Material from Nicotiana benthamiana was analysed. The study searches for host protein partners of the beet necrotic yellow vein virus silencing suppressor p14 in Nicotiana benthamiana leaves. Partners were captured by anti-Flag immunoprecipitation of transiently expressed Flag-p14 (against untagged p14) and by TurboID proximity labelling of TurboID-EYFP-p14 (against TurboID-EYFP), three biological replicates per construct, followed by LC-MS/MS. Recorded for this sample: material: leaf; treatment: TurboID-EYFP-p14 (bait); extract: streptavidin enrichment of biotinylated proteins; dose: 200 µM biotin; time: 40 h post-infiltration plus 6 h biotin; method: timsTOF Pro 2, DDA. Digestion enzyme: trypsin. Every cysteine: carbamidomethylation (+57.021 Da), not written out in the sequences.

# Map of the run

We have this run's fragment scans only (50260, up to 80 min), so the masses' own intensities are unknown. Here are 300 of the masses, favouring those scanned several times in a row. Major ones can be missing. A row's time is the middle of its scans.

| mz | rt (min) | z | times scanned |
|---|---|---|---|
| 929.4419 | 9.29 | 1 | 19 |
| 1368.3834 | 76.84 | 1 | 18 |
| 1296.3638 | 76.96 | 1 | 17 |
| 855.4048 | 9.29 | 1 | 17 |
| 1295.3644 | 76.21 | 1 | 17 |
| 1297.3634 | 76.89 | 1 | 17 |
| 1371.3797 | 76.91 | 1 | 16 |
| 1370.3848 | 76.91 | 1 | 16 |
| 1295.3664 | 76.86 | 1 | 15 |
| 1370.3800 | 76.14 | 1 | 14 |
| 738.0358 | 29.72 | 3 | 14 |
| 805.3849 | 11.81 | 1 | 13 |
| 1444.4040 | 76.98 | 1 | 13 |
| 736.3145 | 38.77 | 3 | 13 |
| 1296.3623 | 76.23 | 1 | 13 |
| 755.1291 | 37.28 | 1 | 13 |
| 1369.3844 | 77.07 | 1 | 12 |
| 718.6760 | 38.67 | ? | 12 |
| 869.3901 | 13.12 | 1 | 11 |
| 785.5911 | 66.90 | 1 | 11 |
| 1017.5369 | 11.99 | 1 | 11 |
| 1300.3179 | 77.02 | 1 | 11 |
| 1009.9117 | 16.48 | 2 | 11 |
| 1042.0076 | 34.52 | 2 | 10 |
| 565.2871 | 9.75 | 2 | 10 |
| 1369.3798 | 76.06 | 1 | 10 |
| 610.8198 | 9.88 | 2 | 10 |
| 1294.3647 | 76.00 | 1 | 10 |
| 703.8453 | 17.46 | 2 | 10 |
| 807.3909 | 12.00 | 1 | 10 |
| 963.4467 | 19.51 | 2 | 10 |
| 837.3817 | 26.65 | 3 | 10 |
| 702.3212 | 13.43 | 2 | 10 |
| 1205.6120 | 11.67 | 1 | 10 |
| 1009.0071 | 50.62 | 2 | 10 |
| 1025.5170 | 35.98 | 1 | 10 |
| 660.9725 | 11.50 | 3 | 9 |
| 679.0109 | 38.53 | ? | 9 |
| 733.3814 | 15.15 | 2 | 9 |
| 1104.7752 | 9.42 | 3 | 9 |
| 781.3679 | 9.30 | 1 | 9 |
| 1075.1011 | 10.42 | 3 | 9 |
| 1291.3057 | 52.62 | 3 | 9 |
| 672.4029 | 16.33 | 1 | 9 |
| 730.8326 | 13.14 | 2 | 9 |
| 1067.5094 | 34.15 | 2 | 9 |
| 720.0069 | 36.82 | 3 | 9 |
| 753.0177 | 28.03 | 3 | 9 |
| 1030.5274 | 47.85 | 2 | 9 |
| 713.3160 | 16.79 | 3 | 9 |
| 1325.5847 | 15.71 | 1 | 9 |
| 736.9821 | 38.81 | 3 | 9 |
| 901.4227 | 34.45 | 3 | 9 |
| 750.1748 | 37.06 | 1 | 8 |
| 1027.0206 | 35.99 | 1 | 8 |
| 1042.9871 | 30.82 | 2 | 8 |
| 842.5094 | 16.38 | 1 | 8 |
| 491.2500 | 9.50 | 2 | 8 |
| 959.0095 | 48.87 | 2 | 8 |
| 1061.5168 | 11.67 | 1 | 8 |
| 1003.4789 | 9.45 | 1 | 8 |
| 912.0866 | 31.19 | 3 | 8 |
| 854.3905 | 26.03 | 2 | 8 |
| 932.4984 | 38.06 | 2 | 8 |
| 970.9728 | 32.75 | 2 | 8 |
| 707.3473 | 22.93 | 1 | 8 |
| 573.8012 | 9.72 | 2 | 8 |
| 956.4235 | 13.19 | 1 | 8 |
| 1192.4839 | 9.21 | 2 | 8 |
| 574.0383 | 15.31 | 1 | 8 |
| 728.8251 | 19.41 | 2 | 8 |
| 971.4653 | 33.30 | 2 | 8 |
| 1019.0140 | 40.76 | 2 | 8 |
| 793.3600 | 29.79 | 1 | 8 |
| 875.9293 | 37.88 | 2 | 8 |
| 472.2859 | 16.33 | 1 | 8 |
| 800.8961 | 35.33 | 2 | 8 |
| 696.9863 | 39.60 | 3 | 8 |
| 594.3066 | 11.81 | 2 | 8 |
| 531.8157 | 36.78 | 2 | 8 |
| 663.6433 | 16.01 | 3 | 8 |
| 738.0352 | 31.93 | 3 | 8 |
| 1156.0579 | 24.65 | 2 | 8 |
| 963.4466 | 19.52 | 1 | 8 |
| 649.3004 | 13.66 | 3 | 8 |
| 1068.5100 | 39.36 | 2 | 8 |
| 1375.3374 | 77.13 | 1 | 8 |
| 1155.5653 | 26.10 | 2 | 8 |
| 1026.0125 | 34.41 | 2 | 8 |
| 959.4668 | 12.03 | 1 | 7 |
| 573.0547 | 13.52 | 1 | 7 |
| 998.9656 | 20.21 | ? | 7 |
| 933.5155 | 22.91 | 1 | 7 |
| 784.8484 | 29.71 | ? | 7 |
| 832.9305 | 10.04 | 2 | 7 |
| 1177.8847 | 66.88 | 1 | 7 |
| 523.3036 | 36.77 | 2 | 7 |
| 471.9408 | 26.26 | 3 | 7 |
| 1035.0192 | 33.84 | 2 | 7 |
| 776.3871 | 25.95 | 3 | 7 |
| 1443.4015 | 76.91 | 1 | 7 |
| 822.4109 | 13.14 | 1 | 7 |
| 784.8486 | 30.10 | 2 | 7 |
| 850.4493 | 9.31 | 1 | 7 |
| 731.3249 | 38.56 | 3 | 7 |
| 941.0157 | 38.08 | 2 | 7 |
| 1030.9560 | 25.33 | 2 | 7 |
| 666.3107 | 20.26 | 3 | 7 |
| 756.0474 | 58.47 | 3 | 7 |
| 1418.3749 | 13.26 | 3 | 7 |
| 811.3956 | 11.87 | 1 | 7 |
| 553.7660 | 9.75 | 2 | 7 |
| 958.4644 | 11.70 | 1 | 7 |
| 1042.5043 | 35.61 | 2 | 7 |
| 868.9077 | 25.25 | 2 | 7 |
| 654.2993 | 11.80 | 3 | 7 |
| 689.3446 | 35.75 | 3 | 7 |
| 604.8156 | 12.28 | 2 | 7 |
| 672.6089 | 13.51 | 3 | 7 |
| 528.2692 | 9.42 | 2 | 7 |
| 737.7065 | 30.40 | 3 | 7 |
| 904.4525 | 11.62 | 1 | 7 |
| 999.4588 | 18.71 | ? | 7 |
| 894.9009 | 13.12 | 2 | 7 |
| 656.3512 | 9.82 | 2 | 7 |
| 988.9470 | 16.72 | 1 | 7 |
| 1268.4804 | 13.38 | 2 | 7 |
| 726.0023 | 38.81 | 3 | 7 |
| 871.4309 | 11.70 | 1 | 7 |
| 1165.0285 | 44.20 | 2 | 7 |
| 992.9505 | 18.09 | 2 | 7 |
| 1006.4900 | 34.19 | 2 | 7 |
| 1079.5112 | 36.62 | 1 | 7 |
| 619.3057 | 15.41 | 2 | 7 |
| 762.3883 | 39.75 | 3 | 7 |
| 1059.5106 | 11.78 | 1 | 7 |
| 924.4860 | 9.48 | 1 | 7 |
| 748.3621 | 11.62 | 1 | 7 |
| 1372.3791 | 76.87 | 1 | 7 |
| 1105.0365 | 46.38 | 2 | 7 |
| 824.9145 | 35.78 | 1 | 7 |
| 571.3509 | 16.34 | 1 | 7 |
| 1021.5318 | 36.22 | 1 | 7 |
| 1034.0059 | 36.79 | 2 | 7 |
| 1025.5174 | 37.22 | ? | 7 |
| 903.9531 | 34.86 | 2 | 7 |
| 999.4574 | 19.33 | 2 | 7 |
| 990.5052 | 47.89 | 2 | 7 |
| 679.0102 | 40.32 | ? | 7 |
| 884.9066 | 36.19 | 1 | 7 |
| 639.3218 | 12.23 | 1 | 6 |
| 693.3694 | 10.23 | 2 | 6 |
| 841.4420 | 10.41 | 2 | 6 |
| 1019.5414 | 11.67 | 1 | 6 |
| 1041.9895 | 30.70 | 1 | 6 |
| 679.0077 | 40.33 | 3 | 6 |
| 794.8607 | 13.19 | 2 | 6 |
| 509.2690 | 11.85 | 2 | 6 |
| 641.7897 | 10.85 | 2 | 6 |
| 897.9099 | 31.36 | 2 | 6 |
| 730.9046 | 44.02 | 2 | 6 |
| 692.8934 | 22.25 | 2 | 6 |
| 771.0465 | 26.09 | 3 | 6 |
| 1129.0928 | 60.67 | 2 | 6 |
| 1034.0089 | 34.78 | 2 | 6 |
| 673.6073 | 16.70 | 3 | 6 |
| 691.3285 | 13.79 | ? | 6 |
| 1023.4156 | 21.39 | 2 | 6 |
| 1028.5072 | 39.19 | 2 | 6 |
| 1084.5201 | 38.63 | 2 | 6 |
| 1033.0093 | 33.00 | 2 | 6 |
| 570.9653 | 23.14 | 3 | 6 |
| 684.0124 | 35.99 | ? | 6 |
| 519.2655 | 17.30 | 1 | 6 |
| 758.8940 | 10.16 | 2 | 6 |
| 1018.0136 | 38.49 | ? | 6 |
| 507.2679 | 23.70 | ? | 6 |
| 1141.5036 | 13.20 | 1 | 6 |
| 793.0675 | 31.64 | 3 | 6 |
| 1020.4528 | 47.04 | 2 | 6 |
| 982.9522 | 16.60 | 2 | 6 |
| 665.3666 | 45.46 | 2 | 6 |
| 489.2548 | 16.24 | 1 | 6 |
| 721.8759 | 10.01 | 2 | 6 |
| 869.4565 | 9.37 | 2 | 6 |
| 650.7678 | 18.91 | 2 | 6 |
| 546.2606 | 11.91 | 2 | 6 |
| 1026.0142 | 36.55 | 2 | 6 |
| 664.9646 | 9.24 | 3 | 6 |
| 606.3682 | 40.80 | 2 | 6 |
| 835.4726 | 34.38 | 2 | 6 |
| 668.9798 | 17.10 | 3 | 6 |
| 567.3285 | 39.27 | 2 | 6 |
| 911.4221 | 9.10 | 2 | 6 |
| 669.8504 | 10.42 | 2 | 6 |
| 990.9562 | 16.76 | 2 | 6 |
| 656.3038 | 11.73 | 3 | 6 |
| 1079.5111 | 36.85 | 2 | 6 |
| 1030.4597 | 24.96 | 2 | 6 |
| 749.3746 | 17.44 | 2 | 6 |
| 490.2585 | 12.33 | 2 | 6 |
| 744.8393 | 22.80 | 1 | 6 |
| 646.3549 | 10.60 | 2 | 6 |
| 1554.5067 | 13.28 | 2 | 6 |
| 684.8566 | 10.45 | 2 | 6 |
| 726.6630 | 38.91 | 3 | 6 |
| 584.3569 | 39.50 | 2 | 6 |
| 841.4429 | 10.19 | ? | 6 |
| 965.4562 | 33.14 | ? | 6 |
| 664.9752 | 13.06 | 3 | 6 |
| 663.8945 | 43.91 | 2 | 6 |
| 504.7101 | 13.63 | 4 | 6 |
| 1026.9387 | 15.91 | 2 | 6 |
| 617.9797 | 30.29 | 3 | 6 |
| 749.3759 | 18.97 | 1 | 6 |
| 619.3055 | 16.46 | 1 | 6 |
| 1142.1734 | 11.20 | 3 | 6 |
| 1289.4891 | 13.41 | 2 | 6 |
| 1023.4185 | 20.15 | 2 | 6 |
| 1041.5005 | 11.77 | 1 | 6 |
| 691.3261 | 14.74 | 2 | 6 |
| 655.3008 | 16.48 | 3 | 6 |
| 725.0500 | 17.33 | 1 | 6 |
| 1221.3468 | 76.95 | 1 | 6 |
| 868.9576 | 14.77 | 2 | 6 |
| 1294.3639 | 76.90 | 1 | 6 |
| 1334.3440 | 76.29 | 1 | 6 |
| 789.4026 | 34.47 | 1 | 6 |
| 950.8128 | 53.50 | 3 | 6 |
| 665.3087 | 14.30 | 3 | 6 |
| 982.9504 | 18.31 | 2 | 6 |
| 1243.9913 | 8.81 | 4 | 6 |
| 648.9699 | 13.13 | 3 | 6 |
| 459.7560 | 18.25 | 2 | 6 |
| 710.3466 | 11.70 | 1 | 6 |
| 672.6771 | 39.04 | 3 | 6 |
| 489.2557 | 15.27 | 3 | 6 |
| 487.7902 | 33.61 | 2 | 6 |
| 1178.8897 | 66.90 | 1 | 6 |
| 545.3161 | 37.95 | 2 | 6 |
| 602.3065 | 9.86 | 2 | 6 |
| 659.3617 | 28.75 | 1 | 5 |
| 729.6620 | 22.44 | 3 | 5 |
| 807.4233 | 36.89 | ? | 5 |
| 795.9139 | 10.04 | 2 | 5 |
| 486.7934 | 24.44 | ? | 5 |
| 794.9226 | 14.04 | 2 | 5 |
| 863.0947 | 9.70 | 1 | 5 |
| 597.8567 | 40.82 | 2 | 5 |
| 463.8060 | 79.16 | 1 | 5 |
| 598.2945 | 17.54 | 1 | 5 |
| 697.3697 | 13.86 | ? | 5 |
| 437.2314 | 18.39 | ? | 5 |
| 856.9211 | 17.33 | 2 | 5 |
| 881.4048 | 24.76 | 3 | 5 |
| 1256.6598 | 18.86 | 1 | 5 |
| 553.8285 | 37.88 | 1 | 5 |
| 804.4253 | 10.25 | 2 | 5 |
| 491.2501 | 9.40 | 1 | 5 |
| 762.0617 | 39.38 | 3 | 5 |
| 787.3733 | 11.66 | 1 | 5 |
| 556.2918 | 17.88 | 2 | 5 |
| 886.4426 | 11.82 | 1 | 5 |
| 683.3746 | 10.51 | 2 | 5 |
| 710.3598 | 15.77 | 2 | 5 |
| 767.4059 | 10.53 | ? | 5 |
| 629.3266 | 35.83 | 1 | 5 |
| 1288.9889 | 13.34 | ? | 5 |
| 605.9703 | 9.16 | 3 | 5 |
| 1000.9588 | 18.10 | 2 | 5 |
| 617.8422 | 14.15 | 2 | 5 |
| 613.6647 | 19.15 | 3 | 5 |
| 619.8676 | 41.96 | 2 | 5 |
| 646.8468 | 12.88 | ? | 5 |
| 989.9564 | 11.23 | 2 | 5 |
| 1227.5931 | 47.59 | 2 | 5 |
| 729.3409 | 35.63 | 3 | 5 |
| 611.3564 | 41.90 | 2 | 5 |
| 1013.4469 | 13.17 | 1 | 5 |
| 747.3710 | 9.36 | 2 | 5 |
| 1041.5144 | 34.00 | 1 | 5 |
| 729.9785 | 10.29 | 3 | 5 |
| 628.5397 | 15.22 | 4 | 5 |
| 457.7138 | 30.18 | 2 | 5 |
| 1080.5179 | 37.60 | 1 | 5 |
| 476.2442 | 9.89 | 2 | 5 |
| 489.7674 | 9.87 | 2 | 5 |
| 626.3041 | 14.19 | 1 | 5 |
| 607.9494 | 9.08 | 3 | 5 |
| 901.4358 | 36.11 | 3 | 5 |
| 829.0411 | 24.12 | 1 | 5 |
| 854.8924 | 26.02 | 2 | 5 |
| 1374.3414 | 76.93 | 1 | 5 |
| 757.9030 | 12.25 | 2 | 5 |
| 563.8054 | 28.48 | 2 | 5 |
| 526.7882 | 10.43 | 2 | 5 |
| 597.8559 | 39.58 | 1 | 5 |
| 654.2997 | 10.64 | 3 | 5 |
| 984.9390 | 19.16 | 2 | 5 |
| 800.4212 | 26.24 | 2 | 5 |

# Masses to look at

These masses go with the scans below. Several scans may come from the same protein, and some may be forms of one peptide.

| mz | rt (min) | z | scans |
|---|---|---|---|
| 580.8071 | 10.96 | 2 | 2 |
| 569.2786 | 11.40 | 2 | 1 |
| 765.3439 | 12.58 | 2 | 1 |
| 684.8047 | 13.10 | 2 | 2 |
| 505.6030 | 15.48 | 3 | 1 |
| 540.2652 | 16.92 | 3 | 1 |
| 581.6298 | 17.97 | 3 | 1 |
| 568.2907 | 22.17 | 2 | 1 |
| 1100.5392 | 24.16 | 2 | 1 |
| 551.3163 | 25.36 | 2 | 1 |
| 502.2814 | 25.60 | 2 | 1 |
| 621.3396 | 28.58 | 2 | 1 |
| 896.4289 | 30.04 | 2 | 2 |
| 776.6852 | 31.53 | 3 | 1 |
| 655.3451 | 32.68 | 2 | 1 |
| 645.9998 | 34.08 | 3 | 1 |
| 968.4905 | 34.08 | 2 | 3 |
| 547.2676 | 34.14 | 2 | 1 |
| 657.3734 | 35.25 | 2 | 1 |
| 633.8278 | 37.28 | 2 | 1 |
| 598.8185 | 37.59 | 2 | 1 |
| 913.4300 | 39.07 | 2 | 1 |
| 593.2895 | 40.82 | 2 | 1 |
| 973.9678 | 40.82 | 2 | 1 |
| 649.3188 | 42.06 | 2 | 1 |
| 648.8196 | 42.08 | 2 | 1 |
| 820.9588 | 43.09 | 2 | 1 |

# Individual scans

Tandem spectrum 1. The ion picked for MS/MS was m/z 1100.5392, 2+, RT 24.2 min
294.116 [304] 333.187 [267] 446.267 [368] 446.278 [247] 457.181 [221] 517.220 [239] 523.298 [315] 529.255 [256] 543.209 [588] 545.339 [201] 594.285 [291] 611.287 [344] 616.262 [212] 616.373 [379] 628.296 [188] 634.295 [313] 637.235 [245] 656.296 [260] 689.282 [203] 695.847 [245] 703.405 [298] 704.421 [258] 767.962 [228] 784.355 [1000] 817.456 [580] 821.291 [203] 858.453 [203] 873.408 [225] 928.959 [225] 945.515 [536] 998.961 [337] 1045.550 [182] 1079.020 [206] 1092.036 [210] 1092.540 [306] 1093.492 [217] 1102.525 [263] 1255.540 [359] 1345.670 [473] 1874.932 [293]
Identified fragments:
y3 +SAR 333.19
y4 +L 446.27
y5 +V 545.34
y6 +A 616.37
y7 +S 703.41
y8 +N 817.46
y9 +Q 945.52
y13 1345.67
b4 543.21
b5 +L 656.30
b6 +Q 784.36
b11 1255.54
y18-NH3^2 928.96
a5 628.30
parent-NH3^2 1092.04
parent-NH3^2 iso1 1092.54
Rank 1: YYESLQAEDGVQNSAVLSAR (confidence 0.90)
Protein: sulfate adenylyltransferase (LOC104213769, A0A1U7VIE0, Nicotiana sylvestris)

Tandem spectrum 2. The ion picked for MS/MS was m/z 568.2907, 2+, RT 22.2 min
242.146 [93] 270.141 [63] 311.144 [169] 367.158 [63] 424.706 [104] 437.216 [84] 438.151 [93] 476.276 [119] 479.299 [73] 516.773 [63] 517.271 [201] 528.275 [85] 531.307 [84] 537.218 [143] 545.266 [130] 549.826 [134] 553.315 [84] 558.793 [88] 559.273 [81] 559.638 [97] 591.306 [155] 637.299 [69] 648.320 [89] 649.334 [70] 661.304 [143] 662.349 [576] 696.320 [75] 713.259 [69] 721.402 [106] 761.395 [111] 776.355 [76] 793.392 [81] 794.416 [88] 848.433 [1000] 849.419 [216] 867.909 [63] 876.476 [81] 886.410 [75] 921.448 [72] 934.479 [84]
Identified fragments:
y4 476.28
y5 +D 591.31
y6 +A 662.35
y7 +W 848.43
y7^2 424.71
b5 545.27
b3-H2O 270.14
a5 517.27
parent-H2O^2 559.27
Rank 1: STVWADTLSR (confidence 0.90)
Protein: Clathrin interactor EPSIN 2-like (LOC104233239, A0A1U7X239, Nicotiana sylvestris)

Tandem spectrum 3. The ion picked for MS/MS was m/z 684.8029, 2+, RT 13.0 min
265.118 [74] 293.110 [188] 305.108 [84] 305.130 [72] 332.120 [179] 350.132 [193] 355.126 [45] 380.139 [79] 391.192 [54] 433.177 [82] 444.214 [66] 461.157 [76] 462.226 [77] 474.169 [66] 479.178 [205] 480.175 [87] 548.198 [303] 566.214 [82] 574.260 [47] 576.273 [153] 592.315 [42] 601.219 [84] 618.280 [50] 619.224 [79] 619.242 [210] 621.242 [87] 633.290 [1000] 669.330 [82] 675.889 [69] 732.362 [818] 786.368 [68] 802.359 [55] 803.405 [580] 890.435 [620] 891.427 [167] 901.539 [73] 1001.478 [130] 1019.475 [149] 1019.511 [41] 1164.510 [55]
Identified fragments: no ion series assigned
Rank 1: none found

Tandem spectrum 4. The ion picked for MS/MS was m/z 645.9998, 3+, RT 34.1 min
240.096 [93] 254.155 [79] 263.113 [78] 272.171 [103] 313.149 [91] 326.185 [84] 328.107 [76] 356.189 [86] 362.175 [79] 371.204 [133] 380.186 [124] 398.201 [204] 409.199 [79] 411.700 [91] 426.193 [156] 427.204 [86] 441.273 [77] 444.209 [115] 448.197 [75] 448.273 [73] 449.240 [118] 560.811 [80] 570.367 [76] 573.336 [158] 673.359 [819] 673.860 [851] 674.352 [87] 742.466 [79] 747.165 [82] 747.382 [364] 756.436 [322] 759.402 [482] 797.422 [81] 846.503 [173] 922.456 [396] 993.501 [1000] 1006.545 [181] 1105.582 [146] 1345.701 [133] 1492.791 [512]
Identified fragments:
y2 +PR 272.17
y5 +LGK 570.37
y7 +DA 756.44
y9 +SY 1006.55
y12 +PEL 1345.70
y12^2 673.36
y13 +F 1492.79
b4 444.21
b2-H2O 240.10
b4-H2O 426.19
y12^2 iso1 673.86
Rank 1: EQSVFPELSYDALGKPR (confidence 0.90)
Protein: Large ribosomal subunit protein uL5c (LOC104230889, A0A1U7WU21, Nicotiana sylvestris)

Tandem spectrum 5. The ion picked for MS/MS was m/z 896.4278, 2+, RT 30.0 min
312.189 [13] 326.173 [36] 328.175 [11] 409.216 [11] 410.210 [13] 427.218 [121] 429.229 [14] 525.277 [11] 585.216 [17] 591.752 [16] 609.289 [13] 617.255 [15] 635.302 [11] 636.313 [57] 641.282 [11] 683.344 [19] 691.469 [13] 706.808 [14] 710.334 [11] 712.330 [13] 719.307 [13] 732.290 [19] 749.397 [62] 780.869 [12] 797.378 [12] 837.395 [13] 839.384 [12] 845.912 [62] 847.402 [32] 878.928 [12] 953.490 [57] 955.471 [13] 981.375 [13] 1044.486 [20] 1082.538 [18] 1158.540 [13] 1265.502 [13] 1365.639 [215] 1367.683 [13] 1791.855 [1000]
Identified fragments:
y5 636.31
y6 +I 749.40
y8 +GF 953.49
y9 +E 1082.54
y12 +PDA 1365.64
y14^2 +LD 797.38
y15^2 +P 845.91
b3 +TPL 312.19
b4 +D 427.22
b7 +PDA 710.33
b8 +E 839.38
y15-NH3^2 837.40
b4-H2O 409.22
parent 1791.86
int PLD 326.17
int PLDPDA 609.29
int PDAEGF 617.26
Rank 1: TPLDPDAEGFIYSNPR (confidence 0.99)
Protein: Uncharacterized protein LOC107769444 (LOC107769444, A0AC58S8A1, Nicotiana tabacum)

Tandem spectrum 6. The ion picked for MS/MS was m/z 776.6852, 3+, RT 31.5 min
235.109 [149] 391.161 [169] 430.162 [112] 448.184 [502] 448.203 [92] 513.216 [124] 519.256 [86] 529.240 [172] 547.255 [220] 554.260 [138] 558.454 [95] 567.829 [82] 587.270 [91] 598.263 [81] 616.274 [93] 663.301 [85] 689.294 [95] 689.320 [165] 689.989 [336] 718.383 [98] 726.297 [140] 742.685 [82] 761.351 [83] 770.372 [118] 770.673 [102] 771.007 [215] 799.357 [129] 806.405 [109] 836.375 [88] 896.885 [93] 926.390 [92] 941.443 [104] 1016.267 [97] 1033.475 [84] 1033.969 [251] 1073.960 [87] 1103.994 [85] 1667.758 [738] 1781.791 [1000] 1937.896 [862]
Identified fragments:
y10^2 554.26
y15 1667.76
y16 +N 1781.79
y18 +GV 1937.90
y19^2 +Q 1033.48
y19^3 689.32
b3 +DFQ 391.16
b4 +G 448.18
b5 +V 547.26
b5-H2O 529.24
a2 235.11
a5 519.26
parent-H2O^3 770.67
parent-NH3^3 771.01
Rank 1: DFQGVNPNSFDGHGNYSIGFR (confidence 0.90)
Protein: Large ribosomal subunit protein uL5c (LOC104230889, A0A1U7WU21, Nicotiana sylvestris)

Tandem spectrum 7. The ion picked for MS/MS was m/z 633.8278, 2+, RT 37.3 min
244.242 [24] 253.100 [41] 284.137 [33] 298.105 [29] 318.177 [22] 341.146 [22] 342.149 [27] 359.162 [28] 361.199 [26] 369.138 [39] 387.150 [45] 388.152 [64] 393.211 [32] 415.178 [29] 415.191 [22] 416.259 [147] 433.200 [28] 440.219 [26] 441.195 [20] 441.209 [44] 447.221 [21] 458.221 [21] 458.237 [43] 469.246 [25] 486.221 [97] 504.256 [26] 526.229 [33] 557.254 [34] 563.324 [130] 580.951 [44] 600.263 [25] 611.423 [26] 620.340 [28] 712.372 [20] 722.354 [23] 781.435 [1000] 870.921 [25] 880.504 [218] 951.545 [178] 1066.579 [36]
Identified fragments:
y3 +QLR 416.26
y4 +F 563.32
y6 +FA 781.44
y7 +V 880.50
y8 +A 951.55
y9 +D 1066.58
b4 387.15
b5 +V 486.22
b3-H2O 298.11
b4-H2O 369.14
a5 458.22
Rank 1: EADAVFAFQLR (confidence 0.99)
Protein: sulfate adenylyltransferase (LOC104213769, A0A1U7VIE0, Nicotiana sylvestris)

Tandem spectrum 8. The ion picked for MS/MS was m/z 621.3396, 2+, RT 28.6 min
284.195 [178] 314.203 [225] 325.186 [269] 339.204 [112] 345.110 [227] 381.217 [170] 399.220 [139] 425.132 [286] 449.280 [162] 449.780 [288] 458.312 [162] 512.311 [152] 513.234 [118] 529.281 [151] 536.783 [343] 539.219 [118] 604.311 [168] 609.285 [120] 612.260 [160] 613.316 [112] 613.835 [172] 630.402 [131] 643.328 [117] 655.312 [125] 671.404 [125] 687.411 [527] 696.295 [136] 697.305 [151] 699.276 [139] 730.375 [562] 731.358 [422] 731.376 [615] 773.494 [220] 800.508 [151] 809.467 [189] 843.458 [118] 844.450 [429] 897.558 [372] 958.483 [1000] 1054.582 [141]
Identified fragments:
y7 730.38
y8 +I 843.46
y9 +D 958.48
b3 +GII 284.20
b4 +D 399.22
b5 +I 512.31
b4-H2O 381.22
Rank 1: GIIDISNGDLPK (confidence 0.90)
Protein: Conserved oligomeric Golgi complex subunit 7 (LOC104234991, A0A1U7XBE1, Nicotiana sylvestris)

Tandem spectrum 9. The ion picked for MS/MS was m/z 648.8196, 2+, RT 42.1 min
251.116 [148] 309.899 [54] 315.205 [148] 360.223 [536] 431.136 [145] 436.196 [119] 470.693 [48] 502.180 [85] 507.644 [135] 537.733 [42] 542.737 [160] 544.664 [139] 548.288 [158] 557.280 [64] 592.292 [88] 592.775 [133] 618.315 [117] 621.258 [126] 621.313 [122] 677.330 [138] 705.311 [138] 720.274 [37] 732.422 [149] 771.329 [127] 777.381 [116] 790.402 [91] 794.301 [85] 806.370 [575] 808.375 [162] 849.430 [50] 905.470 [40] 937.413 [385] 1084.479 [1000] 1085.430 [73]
Identified fragments:
y4 548.29
y5 +E 677.33
y6 +E 806.37
y7 +M 937.41
y8 +F 1084.48
y8^2 542.74
b3 +LVF 360.22
Rank 1: LVFMEELMER (confidence 0.99)
Protein: Uncharacterized protein LOC107769444 (LOC107769444, A0AC58S8A1, Nicotiana tabacum)

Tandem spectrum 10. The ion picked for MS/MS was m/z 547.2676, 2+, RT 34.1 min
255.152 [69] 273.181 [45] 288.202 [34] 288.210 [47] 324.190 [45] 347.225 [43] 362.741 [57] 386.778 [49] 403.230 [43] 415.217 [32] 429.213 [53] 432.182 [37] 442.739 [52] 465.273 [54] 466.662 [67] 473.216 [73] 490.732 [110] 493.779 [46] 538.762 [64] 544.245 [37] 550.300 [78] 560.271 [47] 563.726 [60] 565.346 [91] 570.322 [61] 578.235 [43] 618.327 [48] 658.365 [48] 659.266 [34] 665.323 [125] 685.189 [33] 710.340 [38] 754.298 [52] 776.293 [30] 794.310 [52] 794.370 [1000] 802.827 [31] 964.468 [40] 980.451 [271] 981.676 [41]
Identified fragments:
y2 +LR 288.20
y3 +D 403.23
y4 +F 550.30
y5 +D 665.32
y6 +E 794.37
y7 +W 980.45
y7^2 490.73
b3 +LWE 429.21
b4 +D 544.25
parent-NH3^2 538.76
Rank 1: LWEDFDLR (confidence 0.99)
Protein: Conserved oligomeric Golgi complex subunit 7 (LOC104234991, A0A1U7XBE1, Nicotiana sylvestris)

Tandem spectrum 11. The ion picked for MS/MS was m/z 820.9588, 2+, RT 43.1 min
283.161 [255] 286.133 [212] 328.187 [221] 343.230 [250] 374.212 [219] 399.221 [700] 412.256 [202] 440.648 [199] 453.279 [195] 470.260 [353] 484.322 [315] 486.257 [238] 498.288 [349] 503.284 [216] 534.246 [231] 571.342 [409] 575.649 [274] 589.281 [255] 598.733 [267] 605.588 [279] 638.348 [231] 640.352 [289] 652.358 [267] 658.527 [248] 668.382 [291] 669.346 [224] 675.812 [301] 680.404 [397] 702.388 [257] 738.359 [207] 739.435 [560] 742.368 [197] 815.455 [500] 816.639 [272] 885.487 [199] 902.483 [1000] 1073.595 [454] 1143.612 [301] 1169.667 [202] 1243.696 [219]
Identified fragments:
y5 589.28
y7 +LL 815.46
y8 +S 902.48
y11 +AAV 1143.61
b4 399.22
b5 +V 498.29
b8 +AAV 739.44
int VLD 328.19
Rank 1: AVLDVAAVSLLDTPEK (confidence 0.90)
Protein: Conserved oligomeric Golgi complex subunit 7 (LOC104234991, A0A1U7XBE1, Nicotiana sylvestris)

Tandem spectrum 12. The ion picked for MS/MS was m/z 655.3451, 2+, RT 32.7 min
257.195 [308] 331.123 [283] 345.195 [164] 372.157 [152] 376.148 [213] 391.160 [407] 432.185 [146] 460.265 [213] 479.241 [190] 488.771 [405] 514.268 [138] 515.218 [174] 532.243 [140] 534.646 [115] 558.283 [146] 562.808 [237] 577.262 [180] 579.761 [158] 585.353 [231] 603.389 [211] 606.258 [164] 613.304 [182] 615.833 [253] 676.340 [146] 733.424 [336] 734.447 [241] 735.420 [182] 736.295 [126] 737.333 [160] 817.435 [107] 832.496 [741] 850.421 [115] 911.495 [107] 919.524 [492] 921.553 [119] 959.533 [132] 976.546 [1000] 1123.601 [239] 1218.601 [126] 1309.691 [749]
Identified fragments:
y6 733.42
y7 +V 832.50
y8 +S 919.52
y8^2 460.27
y9 +G 976.55
y9^2 488.77
b4 391.16
b6 +SV 577.26
y2-H2O 257.20
y5-NH3 585.35
Rank 1: ADFGSVMDVLKK (confidence 0.90)
Protein: threonine synthase (LOC104233411, A0A1U7X2P5, Nicotiana sylvestris)

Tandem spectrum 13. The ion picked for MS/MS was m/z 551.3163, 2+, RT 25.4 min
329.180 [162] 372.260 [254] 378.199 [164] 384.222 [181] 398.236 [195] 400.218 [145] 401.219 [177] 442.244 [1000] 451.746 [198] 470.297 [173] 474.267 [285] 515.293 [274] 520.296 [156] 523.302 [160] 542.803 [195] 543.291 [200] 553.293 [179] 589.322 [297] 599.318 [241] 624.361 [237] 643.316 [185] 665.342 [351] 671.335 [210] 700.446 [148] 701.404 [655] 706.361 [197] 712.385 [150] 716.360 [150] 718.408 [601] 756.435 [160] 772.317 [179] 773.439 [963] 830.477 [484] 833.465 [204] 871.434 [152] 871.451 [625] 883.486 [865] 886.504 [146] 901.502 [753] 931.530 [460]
Identified fragments:
y4 378.20
y7 +LNI 718.41
y9 +VN 931.53
b4 384.22
parent-NH3^2 542.80
Rank 1: GLVNLNISGSK (confidence 0.45) / another sequence or form (confidence 0.55)
Protein: Clathrin interactor EPSIN 2-like (LOC104233239, A0A1U7X239, Nicotiana sylvestris), if the peptide is right

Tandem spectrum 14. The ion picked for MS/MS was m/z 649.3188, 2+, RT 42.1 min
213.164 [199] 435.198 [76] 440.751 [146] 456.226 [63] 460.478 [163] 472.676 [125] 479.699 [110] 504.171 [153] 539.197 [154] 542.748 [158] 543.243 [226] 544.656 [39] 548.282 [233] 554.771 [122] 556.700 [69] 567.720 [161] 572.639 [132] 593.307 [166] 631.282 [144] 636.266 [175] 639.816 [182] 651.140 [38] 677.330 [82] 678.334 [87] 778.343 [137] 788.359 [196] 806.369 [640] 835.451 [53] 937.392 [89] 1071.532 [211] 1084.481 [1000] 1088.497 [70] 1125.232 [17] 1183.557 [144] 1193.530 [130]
Identified fragments:
y3 +MER 435.20
y4 +L 548.28
y5 +E 677.33
y6 +E 806.37
y8 +FM 1084.48
y8^2 542.75
y9 +V 1183.56
b2 +LV 213.16
y6-H2O 788.36
parent-H2O^2 639.82
y5 iso1 678.33
Rank 1: LVFMEELMER as its M+1 isotope (confidence 0.99)
Protein: Uncharacterized protein LOC107769444 (LOC107769444, A0AC58S8A1, Nicotiana tabacum)

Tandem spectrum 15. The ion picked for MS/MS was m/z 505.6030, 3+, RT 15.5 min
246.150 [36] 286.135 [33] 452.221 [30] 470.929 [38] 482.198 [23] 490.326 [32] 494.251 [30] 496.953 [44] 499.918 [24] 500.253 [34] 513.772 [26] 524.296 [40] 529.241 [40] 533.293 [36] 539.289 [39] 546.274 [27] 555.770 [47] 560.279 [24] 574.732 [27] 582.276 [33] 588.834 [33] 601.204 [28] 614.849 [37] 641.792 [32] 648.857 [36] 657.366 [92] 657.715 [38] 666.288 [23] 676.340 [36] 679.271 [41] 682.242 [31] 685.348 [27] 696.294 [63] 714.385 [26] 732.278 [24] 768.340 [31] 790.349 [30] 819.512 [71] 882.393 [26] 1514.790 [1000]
Identified fragments:
y7 819.51
y10^2 +LED 588.83
y11^2 +H 657.37
y12^2 +N 714.39
b4 452.22
b6 +ED 696.29
y11-NH3^2 648.86
b6-NH3 679.27
b12-NH3^2 676.34
parent 1514.79
Rank 1: SNHLEDANKVFLK (confidence 0.90)
Protein: Uncharacterized protein LOC107769444 (LOC107769444, A0AC58S8A1, Nicotiana tabacum)

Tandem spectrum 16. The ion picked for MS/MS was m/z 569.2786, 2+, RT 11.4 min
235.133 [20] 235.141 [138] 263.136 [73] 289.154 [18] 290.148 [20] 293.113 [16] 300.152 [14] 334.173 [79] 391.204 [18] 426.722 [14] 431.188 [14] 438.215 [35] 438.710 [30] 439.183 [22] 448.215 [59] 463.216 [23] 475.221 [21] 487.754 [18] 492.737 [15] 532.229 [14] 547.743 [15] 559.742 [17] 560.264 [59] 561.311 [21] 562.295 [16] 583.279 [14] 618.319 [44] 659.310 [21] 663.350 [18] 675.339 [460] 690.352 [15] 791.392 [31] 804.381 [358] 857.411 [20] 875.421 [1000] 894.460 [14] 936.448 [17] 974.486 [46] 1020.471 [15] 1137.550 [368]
Identified fragments:
y2 +DR 290.15
y4 +TG 448.22
y6 +GL 618.32
y7 +G 675.34
y8 +E 804.38
y9 +A 875.42
y9^2 438.22
y10 +V 974.49
y10^2 487.75
b2 +YV 263.14
b3 +A 334.17
b4 +E 463.22
b7 +GGL 690.35
b8 +T 791.39
y4-NH3 431.19
y9-H2O 857.41
a2 235.14
parent-H2O^2 560.26
parent 1137.55
int VAE 300.15
Rank 1: YVAEGGLTGDR (confidence 0.99)
Protein: Uncharacterized protein LOC107769444 (LOC107769444, A0AC58S8A1, Nicotiana tabacum)

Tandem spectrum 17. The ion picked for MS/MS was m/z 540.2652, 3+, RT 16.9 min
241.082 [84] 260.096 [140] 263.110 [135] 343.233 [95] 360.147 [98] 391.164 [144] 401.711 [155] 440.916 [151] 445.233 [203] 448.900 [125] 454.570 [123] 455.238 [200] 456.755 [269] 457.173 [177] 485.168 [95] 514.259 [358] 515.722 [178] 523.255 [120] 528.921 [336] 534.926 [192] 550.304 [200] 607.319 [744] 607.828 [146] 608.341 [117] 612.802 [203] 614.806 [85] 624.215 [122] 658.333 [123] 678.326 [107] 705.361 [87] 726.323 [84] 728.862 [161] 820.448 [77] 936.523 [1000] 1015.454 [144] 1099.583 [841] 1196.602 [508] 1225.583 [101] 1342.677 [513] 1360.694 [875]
Identified fragments:
y3 +VPK 343.23
y5 +HQ 608.34
y8 +TNI 936.52
y9 +Y 1099.58
y9^2 550.30
y10^2 +N 607.32
y11 +F 1360.69
y10-NH3 1196.60
y11-H2O 1342.68
b2-H2O 241.08
Rank 1: EEFNYTNIHQVPK (confidence 0.99)
Protein: Large ribosomal subunit protein uL5c (LOC104230889, A0A1U7WU21, Nicotiana sylvestris)

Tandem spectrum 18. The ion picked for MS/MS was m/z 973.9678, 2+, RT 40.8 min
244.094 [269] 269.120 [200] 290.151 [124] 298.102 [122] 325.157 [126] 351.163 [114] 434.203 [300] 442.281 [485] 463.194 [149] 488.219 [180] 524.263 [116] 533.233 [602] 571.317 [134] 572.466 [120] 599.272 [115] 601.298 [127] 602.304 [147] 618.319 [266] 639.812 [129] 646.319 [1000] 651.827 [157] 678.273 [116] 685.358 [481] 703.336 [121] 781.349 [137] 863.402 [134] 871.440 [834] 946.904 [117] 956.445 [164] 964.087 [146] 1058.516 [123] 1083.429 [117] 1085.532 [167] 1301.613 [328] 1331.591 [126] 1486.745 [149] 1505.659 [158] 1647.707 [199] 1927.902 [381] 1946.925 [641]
Identified fragments:
y4 442.28
y5 +E 571.32
y6 +N 685.36
y7 +W 871.44
y9 +DV 1085.53
y11 +SE 1301.61
b3 +ADG 244.09
b6 +AFA 533.23
b7 +I 646.32
b14 1505.66
y10-NH3^2 599.27
a7 618.32
parent 1946.93
int AFA 290.15
Rank 1: ADGAFAISEDVWNEPLGR (confidence 0.90)
Protein: Endoplasmin homolog (LOC104238753, A0A1U7XKW4, Nicotiana sylvestris)

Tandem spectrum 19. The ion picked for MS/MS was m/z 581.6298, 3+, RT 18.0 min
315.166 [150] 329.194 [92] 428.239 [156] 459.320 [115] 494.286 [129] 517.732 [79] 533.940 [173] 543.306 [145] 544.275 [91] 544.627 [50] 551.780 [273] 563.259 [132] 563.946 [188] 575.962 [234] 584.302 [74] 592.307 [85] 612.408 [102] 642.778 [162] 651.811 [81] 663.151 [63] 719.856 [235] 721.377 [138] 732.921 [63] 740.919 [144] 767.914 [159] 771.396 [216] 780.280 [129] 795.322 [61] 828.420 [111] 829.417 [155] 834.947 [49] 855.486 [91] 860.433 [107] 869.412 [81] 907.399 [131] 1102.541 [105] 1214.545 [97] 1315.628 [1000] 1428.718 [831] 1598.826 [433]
Identified fragments:
y4 459.32
y6 +M(+15.99)D 721.38
y11 1315.63
y12 +L 1428.72
y13^2 +L 771.40
y14 +G 1598.83
y15^2 +G 828.42
b4 315.17
b12^2 642.78
parent-NH3^3 575.96
Rank 1: SGGLLDVQHDM(+15.99)DALKK (confidence 0.90)
Protein: threonine synthase (LOC104233411, A0A1U7X2P5, Nicotiana sylvestris)

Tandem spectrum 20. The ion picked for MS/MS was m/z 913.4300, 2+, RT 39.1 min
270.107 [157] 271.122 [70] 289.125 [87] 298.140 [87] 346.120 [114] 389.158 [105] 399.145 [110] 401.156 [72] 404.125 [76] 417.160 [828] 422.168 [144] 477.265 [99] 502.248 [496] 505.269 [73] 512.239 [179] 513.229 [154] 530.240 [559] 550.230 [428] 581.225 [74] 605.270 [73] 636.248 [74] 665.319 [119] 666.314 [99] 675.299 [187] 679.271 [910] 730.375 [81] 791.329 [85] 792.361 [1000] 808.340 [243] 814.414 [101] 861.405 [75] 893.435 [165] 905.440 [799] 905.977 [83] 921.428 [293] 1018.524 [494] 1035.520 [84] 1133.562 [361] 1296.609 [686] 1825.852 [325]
Identified fragments:
y3 +DCK 422.17
y4 +Q 550.23
y5 +E 679.27
y6 +I 792.36
y7 +L 905.44
y8 +L 1018.52
y9 +D 1133.56
y10 +Y 1296.61
b4 417.16
b5 +I 530.24
b7 +YD 808.34
b8 +L 921.43
b3-H2O 270.11
b4-H2O 399.15
b5-H2O 512.24
b6-H2O 675.30
a5 502.25
parent 1825.85
int QDC 404.13
int IYDL 505.27
Rank 1: ATDEIYDLLIEQDCK (confidence 0.99)
Protein: Uncharacterized protein LOC107769444 (LOC107769444, A0AC58S8A1, Nicotiana tabacum)

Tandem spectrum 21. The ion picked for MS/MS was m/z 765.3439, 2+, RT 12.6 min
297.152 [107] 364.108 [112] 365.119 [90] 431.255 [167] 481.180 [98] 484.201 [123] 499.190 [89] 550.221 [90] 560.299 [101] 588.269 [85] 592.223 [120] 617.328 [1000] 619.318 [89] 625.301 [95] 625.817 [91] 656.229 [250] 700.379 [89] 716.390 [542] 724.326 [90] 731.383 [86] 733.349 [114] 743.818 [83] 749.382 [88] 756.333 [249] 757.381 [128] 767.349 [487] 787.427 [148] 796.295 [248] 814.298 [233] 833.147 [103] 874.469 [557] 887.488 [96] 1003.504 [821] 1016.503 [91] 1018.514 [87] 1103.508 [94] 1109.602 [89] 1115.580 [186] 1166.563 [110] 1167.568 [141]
Identified fragments:
y4 431.26
y5 +E 560.30
y6 +G 617.33
y7 +V 716.39
y8 +A 787.43
y9 +S 874.47
y10 +E 1003.50
y11 +Y 1166.56
b5 656.23
b7 +SA 814.30
y12-H2O^2 625.30
b5-CH4SO 592.22
b7-H2O 796.30
parent-H2O^2 756.33
y11 iso1 1167.57
Rank 1: M(+15.99)DTYESAVGEANVK (confidence 0.99)
Protein: Signal recognition particle subunit SRP68 (LOC104227583, A0A1U7WLK5, Nicotiana sylvestris)

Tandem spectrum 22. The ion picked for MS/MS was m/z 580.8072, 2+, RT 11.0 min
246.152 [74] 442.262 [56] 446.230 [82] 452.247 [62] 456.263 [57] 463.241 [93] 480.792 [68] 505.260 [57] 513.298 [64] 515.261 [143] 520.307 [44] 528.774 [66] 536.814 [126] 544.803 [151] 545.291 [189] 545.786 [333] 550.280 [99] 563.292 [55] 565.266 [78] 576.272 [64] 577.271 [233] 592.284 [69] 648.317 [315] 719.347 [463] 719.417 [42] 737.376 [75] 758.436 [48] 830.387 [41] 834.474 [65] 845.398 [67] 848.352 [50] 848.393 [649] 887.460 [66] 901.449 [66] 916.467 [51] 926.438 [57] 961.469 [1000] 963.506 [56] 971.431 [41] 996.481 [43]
Identified fragments:
y2 +AR 246.15
y4 +AE 446.23
y5 +M 577.27
y6 +A 648.32
y7 +A 719.35
y8 +E 848.39
y9 +L 961.47
y10^2 +K 545.29
b4 442.26
b5 +A 513.30
y8-H2O 830.39
Rank 1: AKLEAAMAEAR (confidence 0.99)
Protein: Signal recognition particle subunit SRP68 (LOC104227583, A0A1U7WLK5, Nicotiana sylvestris)

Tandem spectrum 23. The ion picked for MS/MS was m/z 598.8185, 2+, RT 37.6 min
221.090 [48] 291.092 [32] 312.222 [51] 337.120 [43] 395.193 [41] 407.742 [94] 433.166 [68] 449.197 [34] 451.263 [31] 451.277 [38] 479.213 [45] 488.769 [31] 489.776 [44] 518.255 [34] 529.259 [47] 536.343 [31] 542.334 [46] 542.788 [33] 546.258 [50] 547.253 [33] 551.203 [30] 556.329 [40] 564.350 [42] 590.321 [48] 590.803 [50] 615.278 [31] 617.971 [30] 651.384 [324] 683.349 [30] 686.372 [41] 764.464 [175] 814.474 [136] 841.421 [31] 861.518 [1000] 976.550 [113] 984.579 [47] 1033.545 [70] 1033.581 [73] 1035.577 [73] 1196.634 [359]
Identified fragments:
y3 +YLR 451.26
y4 +L 564.35
y5 +S 651.38
y6 +L 764.46
y7 +P 861.52
y8 +D 976.55
y8^2 488.77
y9 +G 1033.58
b2 +YG 221.09
b4 +DP 433.17
b5 +L 546.26
b6-H2O 615.28
parent 1196.63
Rank 1: YGDPLSLYLR (confidence 0.99)
Protein: Uncharacterized protein LOC107769444 (LOC107769444, A0AC58S8A1, Nicotiana tabacum)

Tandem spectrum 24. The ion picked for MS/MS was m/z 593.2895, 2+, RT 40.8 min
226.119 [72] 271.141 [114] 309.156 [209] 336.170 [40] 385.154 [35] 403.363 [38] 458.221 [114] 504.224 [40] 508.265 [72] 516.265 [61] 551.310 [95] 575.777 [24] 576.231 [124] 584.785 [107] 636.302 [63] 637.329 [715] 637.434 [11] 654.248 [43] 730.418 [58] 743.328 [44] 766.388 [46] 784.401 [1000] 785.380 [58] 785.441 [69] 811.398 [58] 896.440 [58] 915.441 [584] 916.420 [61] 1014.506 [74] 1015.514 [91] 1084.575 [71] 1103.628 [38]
Identified fragments:
y5 637.33
y6 +F 784.40
y7 +M 915.44
y7^2 458.22
y8 +V 1014.51
b3 +GNV 271.14
b8 896.44
y6-H2O 766.39
b4-NH3 385.15
parent-NH3^2 584.79
y8 iso1 1015.51
Rank 1: GNVMFSFLDR (confidence 0.99)
Protein: Large ribosomal subunit protein uL5c (LOC104230889, A0A1U7WU21, Nicotiana sylvestris)

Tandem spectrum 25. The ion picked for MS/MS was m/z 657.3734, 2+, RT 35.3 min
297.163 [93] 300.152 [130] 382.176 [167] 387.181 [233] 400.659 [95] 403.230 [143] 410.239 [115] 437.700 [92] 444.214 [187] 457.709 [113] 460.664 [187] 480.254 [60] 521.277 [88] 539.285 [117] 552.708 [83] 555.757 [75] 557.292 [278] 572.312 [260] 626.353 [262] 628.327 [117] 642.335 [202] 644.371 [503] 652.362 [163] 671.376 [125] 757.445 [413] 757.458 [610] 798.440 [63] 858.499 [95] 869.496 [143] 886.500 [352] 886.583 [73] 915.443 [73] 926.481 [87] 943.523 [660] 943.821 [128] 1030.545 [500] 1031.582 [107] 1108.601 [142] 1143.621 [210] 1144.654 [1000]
Identified fragments:
y3 +DLR 403.23
y6 +AGL 644.37
y7 +I 757.46
y8 +E 886.50
y9 +G 943.52
y10 +S 1030.55
y11 +L 1143.62
y11^2 572.31
b6 557.29
b9 +IAG 798.44
y6-H2O 626.35
y9-NH3 926.48
b5-H2O 410.24
b6-H2O 539.29
b7-H2O 652.36
Rank 1: AVLSGEIAGLDLR (confidence 0.99)
Protein: Conserved oligomeric Golgi complex subunit 7 (LOC104234991, A0A1U7XBE1, Nicotiana sylvestris)

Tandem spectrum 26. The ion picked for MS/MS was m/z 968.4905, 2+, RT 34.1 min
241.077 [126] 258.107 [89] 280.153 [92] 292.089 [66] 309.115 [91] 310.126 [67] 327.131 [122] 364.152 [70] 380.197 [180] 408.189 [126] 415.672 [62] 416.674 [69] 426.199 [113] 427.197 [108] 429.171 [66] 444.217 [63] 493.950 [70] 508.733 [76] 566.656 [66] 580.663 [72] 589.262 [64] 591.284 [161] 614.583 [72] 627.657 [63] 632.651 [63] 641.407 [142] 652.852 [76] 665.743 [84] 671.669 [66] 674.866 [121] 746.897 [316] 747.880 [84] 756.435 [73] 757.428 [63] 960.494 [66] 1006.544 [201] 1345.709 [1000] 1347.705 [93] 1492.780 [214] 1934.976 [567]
Same neutral mass as scan 4, in a different charge state and at about the same time. Recurring here: that scan's b4, y7, y9, y12 and y13.
Identified fragments:
y6 641.41
y7 +D 756.44
y9 +SY 1006.54
y12 +PEL 1345.71
y13 +F 1492.78
y13^2 746.90
b2 +EQ 258.11
b4 +SV 444.22
b5 +F 591.28
b3-H2O 327.13
b4-H2O 426.20
Rank 1: EQSVFPELSYDALGKPR (confidence 0.90)
Protein: Large ribosomal subunit protein uL5c (LOC104230889, A0A1U7WU21, Nicotiana sylvestris)

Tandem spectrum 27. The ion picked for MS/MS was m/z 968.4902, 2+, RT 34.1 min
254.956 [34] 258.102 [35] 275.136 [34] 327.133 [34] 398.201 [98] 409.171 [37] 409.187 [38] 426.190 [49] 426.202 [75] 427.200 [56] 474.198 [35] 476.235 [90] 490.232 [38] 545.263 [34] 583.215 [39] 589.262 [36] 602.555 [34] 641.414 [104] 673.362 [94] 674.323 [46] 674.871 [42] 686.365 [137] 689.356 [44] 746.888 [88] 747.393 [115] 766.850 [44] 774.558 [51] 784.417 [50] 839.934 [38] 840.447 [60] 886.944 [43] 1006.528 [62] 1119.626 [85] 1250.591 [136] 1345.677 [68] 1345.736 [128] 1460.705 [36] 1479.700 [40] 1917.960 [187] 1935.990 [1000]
The same precursor as scan 26 and at about the same time. The peaks in common include scan 26's y6, y9, y12 and y13^2.
Identified fragments:
y6 641.41
y9 +SYD 1006.53
y10 +L 1119.63
y12 +PE 1345.74
y12^2 673.36
y13^2 +F 746.89
y15^2 +SV 839.93
b13 1479.70
b3-H2O 327.13
b4-H2O 426.20
parent 1935.99
y13^2 iso1 747.39
Rank 1: EQSVFPELSYDALGKPR (confidence 0.90)
Protein: Large ribosomal subunit protein uL5c (LOC104230889, A0A1U7WU21, Nicotiana sylvestris)

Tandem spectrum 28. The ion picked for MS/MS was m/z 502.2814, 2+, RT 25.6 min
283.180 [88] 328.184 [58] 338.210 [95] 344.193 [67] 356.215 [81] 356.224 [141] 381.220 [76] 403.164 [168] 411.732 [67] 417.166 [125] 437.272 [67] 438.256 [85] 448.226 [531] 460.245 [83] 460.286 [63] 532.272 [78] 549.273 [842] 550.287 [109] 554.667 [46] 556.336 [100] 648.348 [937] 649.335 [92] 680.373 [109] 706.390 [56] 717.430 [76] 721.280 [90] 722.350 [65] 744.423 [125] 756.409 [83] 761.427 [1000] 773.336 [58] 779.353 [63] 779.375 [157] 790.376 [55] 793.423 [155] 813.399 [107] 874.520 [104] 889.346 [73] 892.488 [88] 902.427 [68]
Identified fragments:
y3 +WSR 448.23
y4 +T 549.27
y5 +V 648.35
y6 +I 761.43
y6^2 381.22
y7 +I 874.52
b3 +EII 356.22
b5 +VT 556.34
b3-H2O 338.21
b4-H2O 437.27
Rank 1: EIIVTWSR (confidence 0.99)
Protein: Small ribosomal subunit protein uS19c (rps19, Q3C1N7, Nicotiana sylvestris)

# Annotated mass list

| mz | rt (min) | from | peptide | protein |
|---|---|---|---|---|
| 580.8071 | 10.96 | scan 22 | AKLEAAMAEAR | Signal recognition particle subunit SRP68 (A0A1U7WLK5) |
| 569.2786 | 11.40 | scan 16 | YVAEGGLTGDR | Uncharacterized protein LOC107769444 (A0AC58S8A1) |
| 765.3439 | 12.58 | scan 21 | M(+15.99)DTYESAVGEANVK | Signal recognition particle subunit SRP68 (A0A1U7WLK5) |
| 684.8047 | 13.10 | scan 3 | no label | - |
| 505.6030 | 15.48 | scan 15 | SNHLEDANKVFLK | Uncharacterized protein LOC107769444 (A0AC58S8A1) |
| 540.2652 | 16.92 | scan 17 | EEFNYTNIHQVPK | Large ribosomal subunit protein uL5c (A0A1U7WU21) |
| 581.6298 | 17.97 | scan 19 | SGGLLDVQHDM(+15.99)DALKK | threonine synthase (A0A1U7X2P5) |
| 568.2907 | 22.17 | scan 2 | STVWADTLSR | Clathrin interactor EPSIN 2-like (A0A1U7X239) |
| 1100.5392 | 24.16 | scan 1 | YYESLQAEDGVQNSAVLSAR | sulfate adenylyltransferase (A0A1U7VIE0) |
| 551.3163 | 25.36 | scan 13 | GLVNLNISGSK (only a guess) | Clathrin interactor EPSIN 2-like (A0A1U7X239), if the peptide is right |
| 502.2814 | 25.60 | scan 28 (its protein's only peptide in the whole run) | EIIVTWSR | rps19 (rests on one peptide) |
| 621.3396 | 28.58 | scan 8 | GIIDISNGDLPK | Conserved oligomeric Golgi complex subunit 7 (A0A1U7XBE1) |
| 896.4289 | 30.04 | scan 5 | TPLDPDAEGFIYSNPR | Uncharacterized protein LOC107769444 (A0AC58S8A1) |
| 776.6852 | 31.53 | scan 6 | DFQGVNPNSFDGHGNYSIGFR | Large ribosomal subunit protein uL5c (A0A1U7WU21) |
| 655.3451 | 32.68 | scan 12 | ADFGSVMDVLKK | threonine synthase (A0A1U7X2P5) |
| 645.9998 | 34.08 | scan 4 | EQSVFPELSYDALGKPR | Large ribosomal subunit protein uL5c (A0A1U7WU21) |
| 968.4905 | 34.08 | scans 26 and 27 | EQSVFPELSYDALGKPR | Large ribosomal subunit protein uL5c (A0A1U7WU21) |
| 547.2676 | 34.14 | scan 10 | LWEDFDLR | Conserved oligomeric Golgi complex subunit 7 (A0A1U7XBE1) |
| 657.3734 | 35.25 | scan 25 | AVLSGEIAGLDLR | Conserved oligomeric Golgi complex subunit 7 (A0A1U7XBE1) |
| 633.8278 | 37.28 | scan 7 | EADAVFAFQLR | sulfate adenylyltransferase (A0A1U7VIE0) |
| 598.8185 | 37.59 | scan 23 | YGDPLSLYLR | Uncharacterized protein LOC107769444 (A0AC58S8A1) |
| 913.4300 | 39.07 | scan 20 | ATDEIYDLLIEQDCK | Uncharacterized protein LOC107769444 (A0AC58S8A1) |
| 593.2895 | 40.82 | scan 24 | GNVMFSFLDR | Large ribosomal subunit protein uL5c (A0A1U7WU21) |
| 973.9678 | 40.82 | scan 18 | ADGAFAISEDVWNEPLGR | Endoplasmin homolog (A0A1U7XKW4) |
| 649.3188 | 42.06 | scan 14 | LVFMEELMER as its M+1 isotope | Uncharacterized protein LOC107769444 (A0AC58S8A1) |
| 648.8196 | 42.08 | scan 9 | LVFMEELMER | Uncharacterized protein LOC107769444 (A0AC58S8A1) |
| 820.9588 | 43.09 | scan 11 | AVLDVAAVSLLDTPEK | Conserved oligomeric Golgi complex subunit 7 (A0A1U7XBE1) |

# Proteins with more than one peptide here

- Scans 1 and 7: 2 peptides of sulfate adenylyltransferase (LOC104213769, A0A1U7VIE0, Nicotiana sylvestris). These scans cover residues 263-273 and 469-488 of its 488 residues.
- Scans 4, 6, 17, 24, 26 and 27: 4 peptides of Large ribosomal subunit protein uL5c (LOC104230889, A0A1U7WU21, Nicotiana sylvestris). These scans cover residues 77-89, 152-161 and 172-209 of its 267 residues.
- Scans 5, 9, 14, 15, 16, 20 and 23: 6 peptides of Uncharacterized protein LOC107769444 (LOC107769444, A0AC58S8A1, Nicotiana tabacum). These scans cover residues 71-80, 187-199, 207-221, 363-372, 435-445 and 455-470 of its 892 residues.
- Scans 8, 10, 11 and 25: 4 peptides of Conserved oligomeric Golgi complex subunit 7 (LOC104234991, A0A1U7XBE1, Nicotiana sylvestris). These scans cover residues 234-241, 340-351, 413-425 and 606-621 of its 834 residues.
- Scans 12 and 19: 2 peptides of threonine synthase (LOC104233411, A0A1U7X2P5, Nicotiana sylvestris). These scans cover residues 106-121 and 505-516 of its 525 residues.
- Scans 21 and 22: 2 peptides of Signal recognition particle subunit SRP68 (LOC104227583, A0A1U7WLK5, Nicotiana sylvestris). These scans cover residues 248-258 and 539-552 of its 603 residues.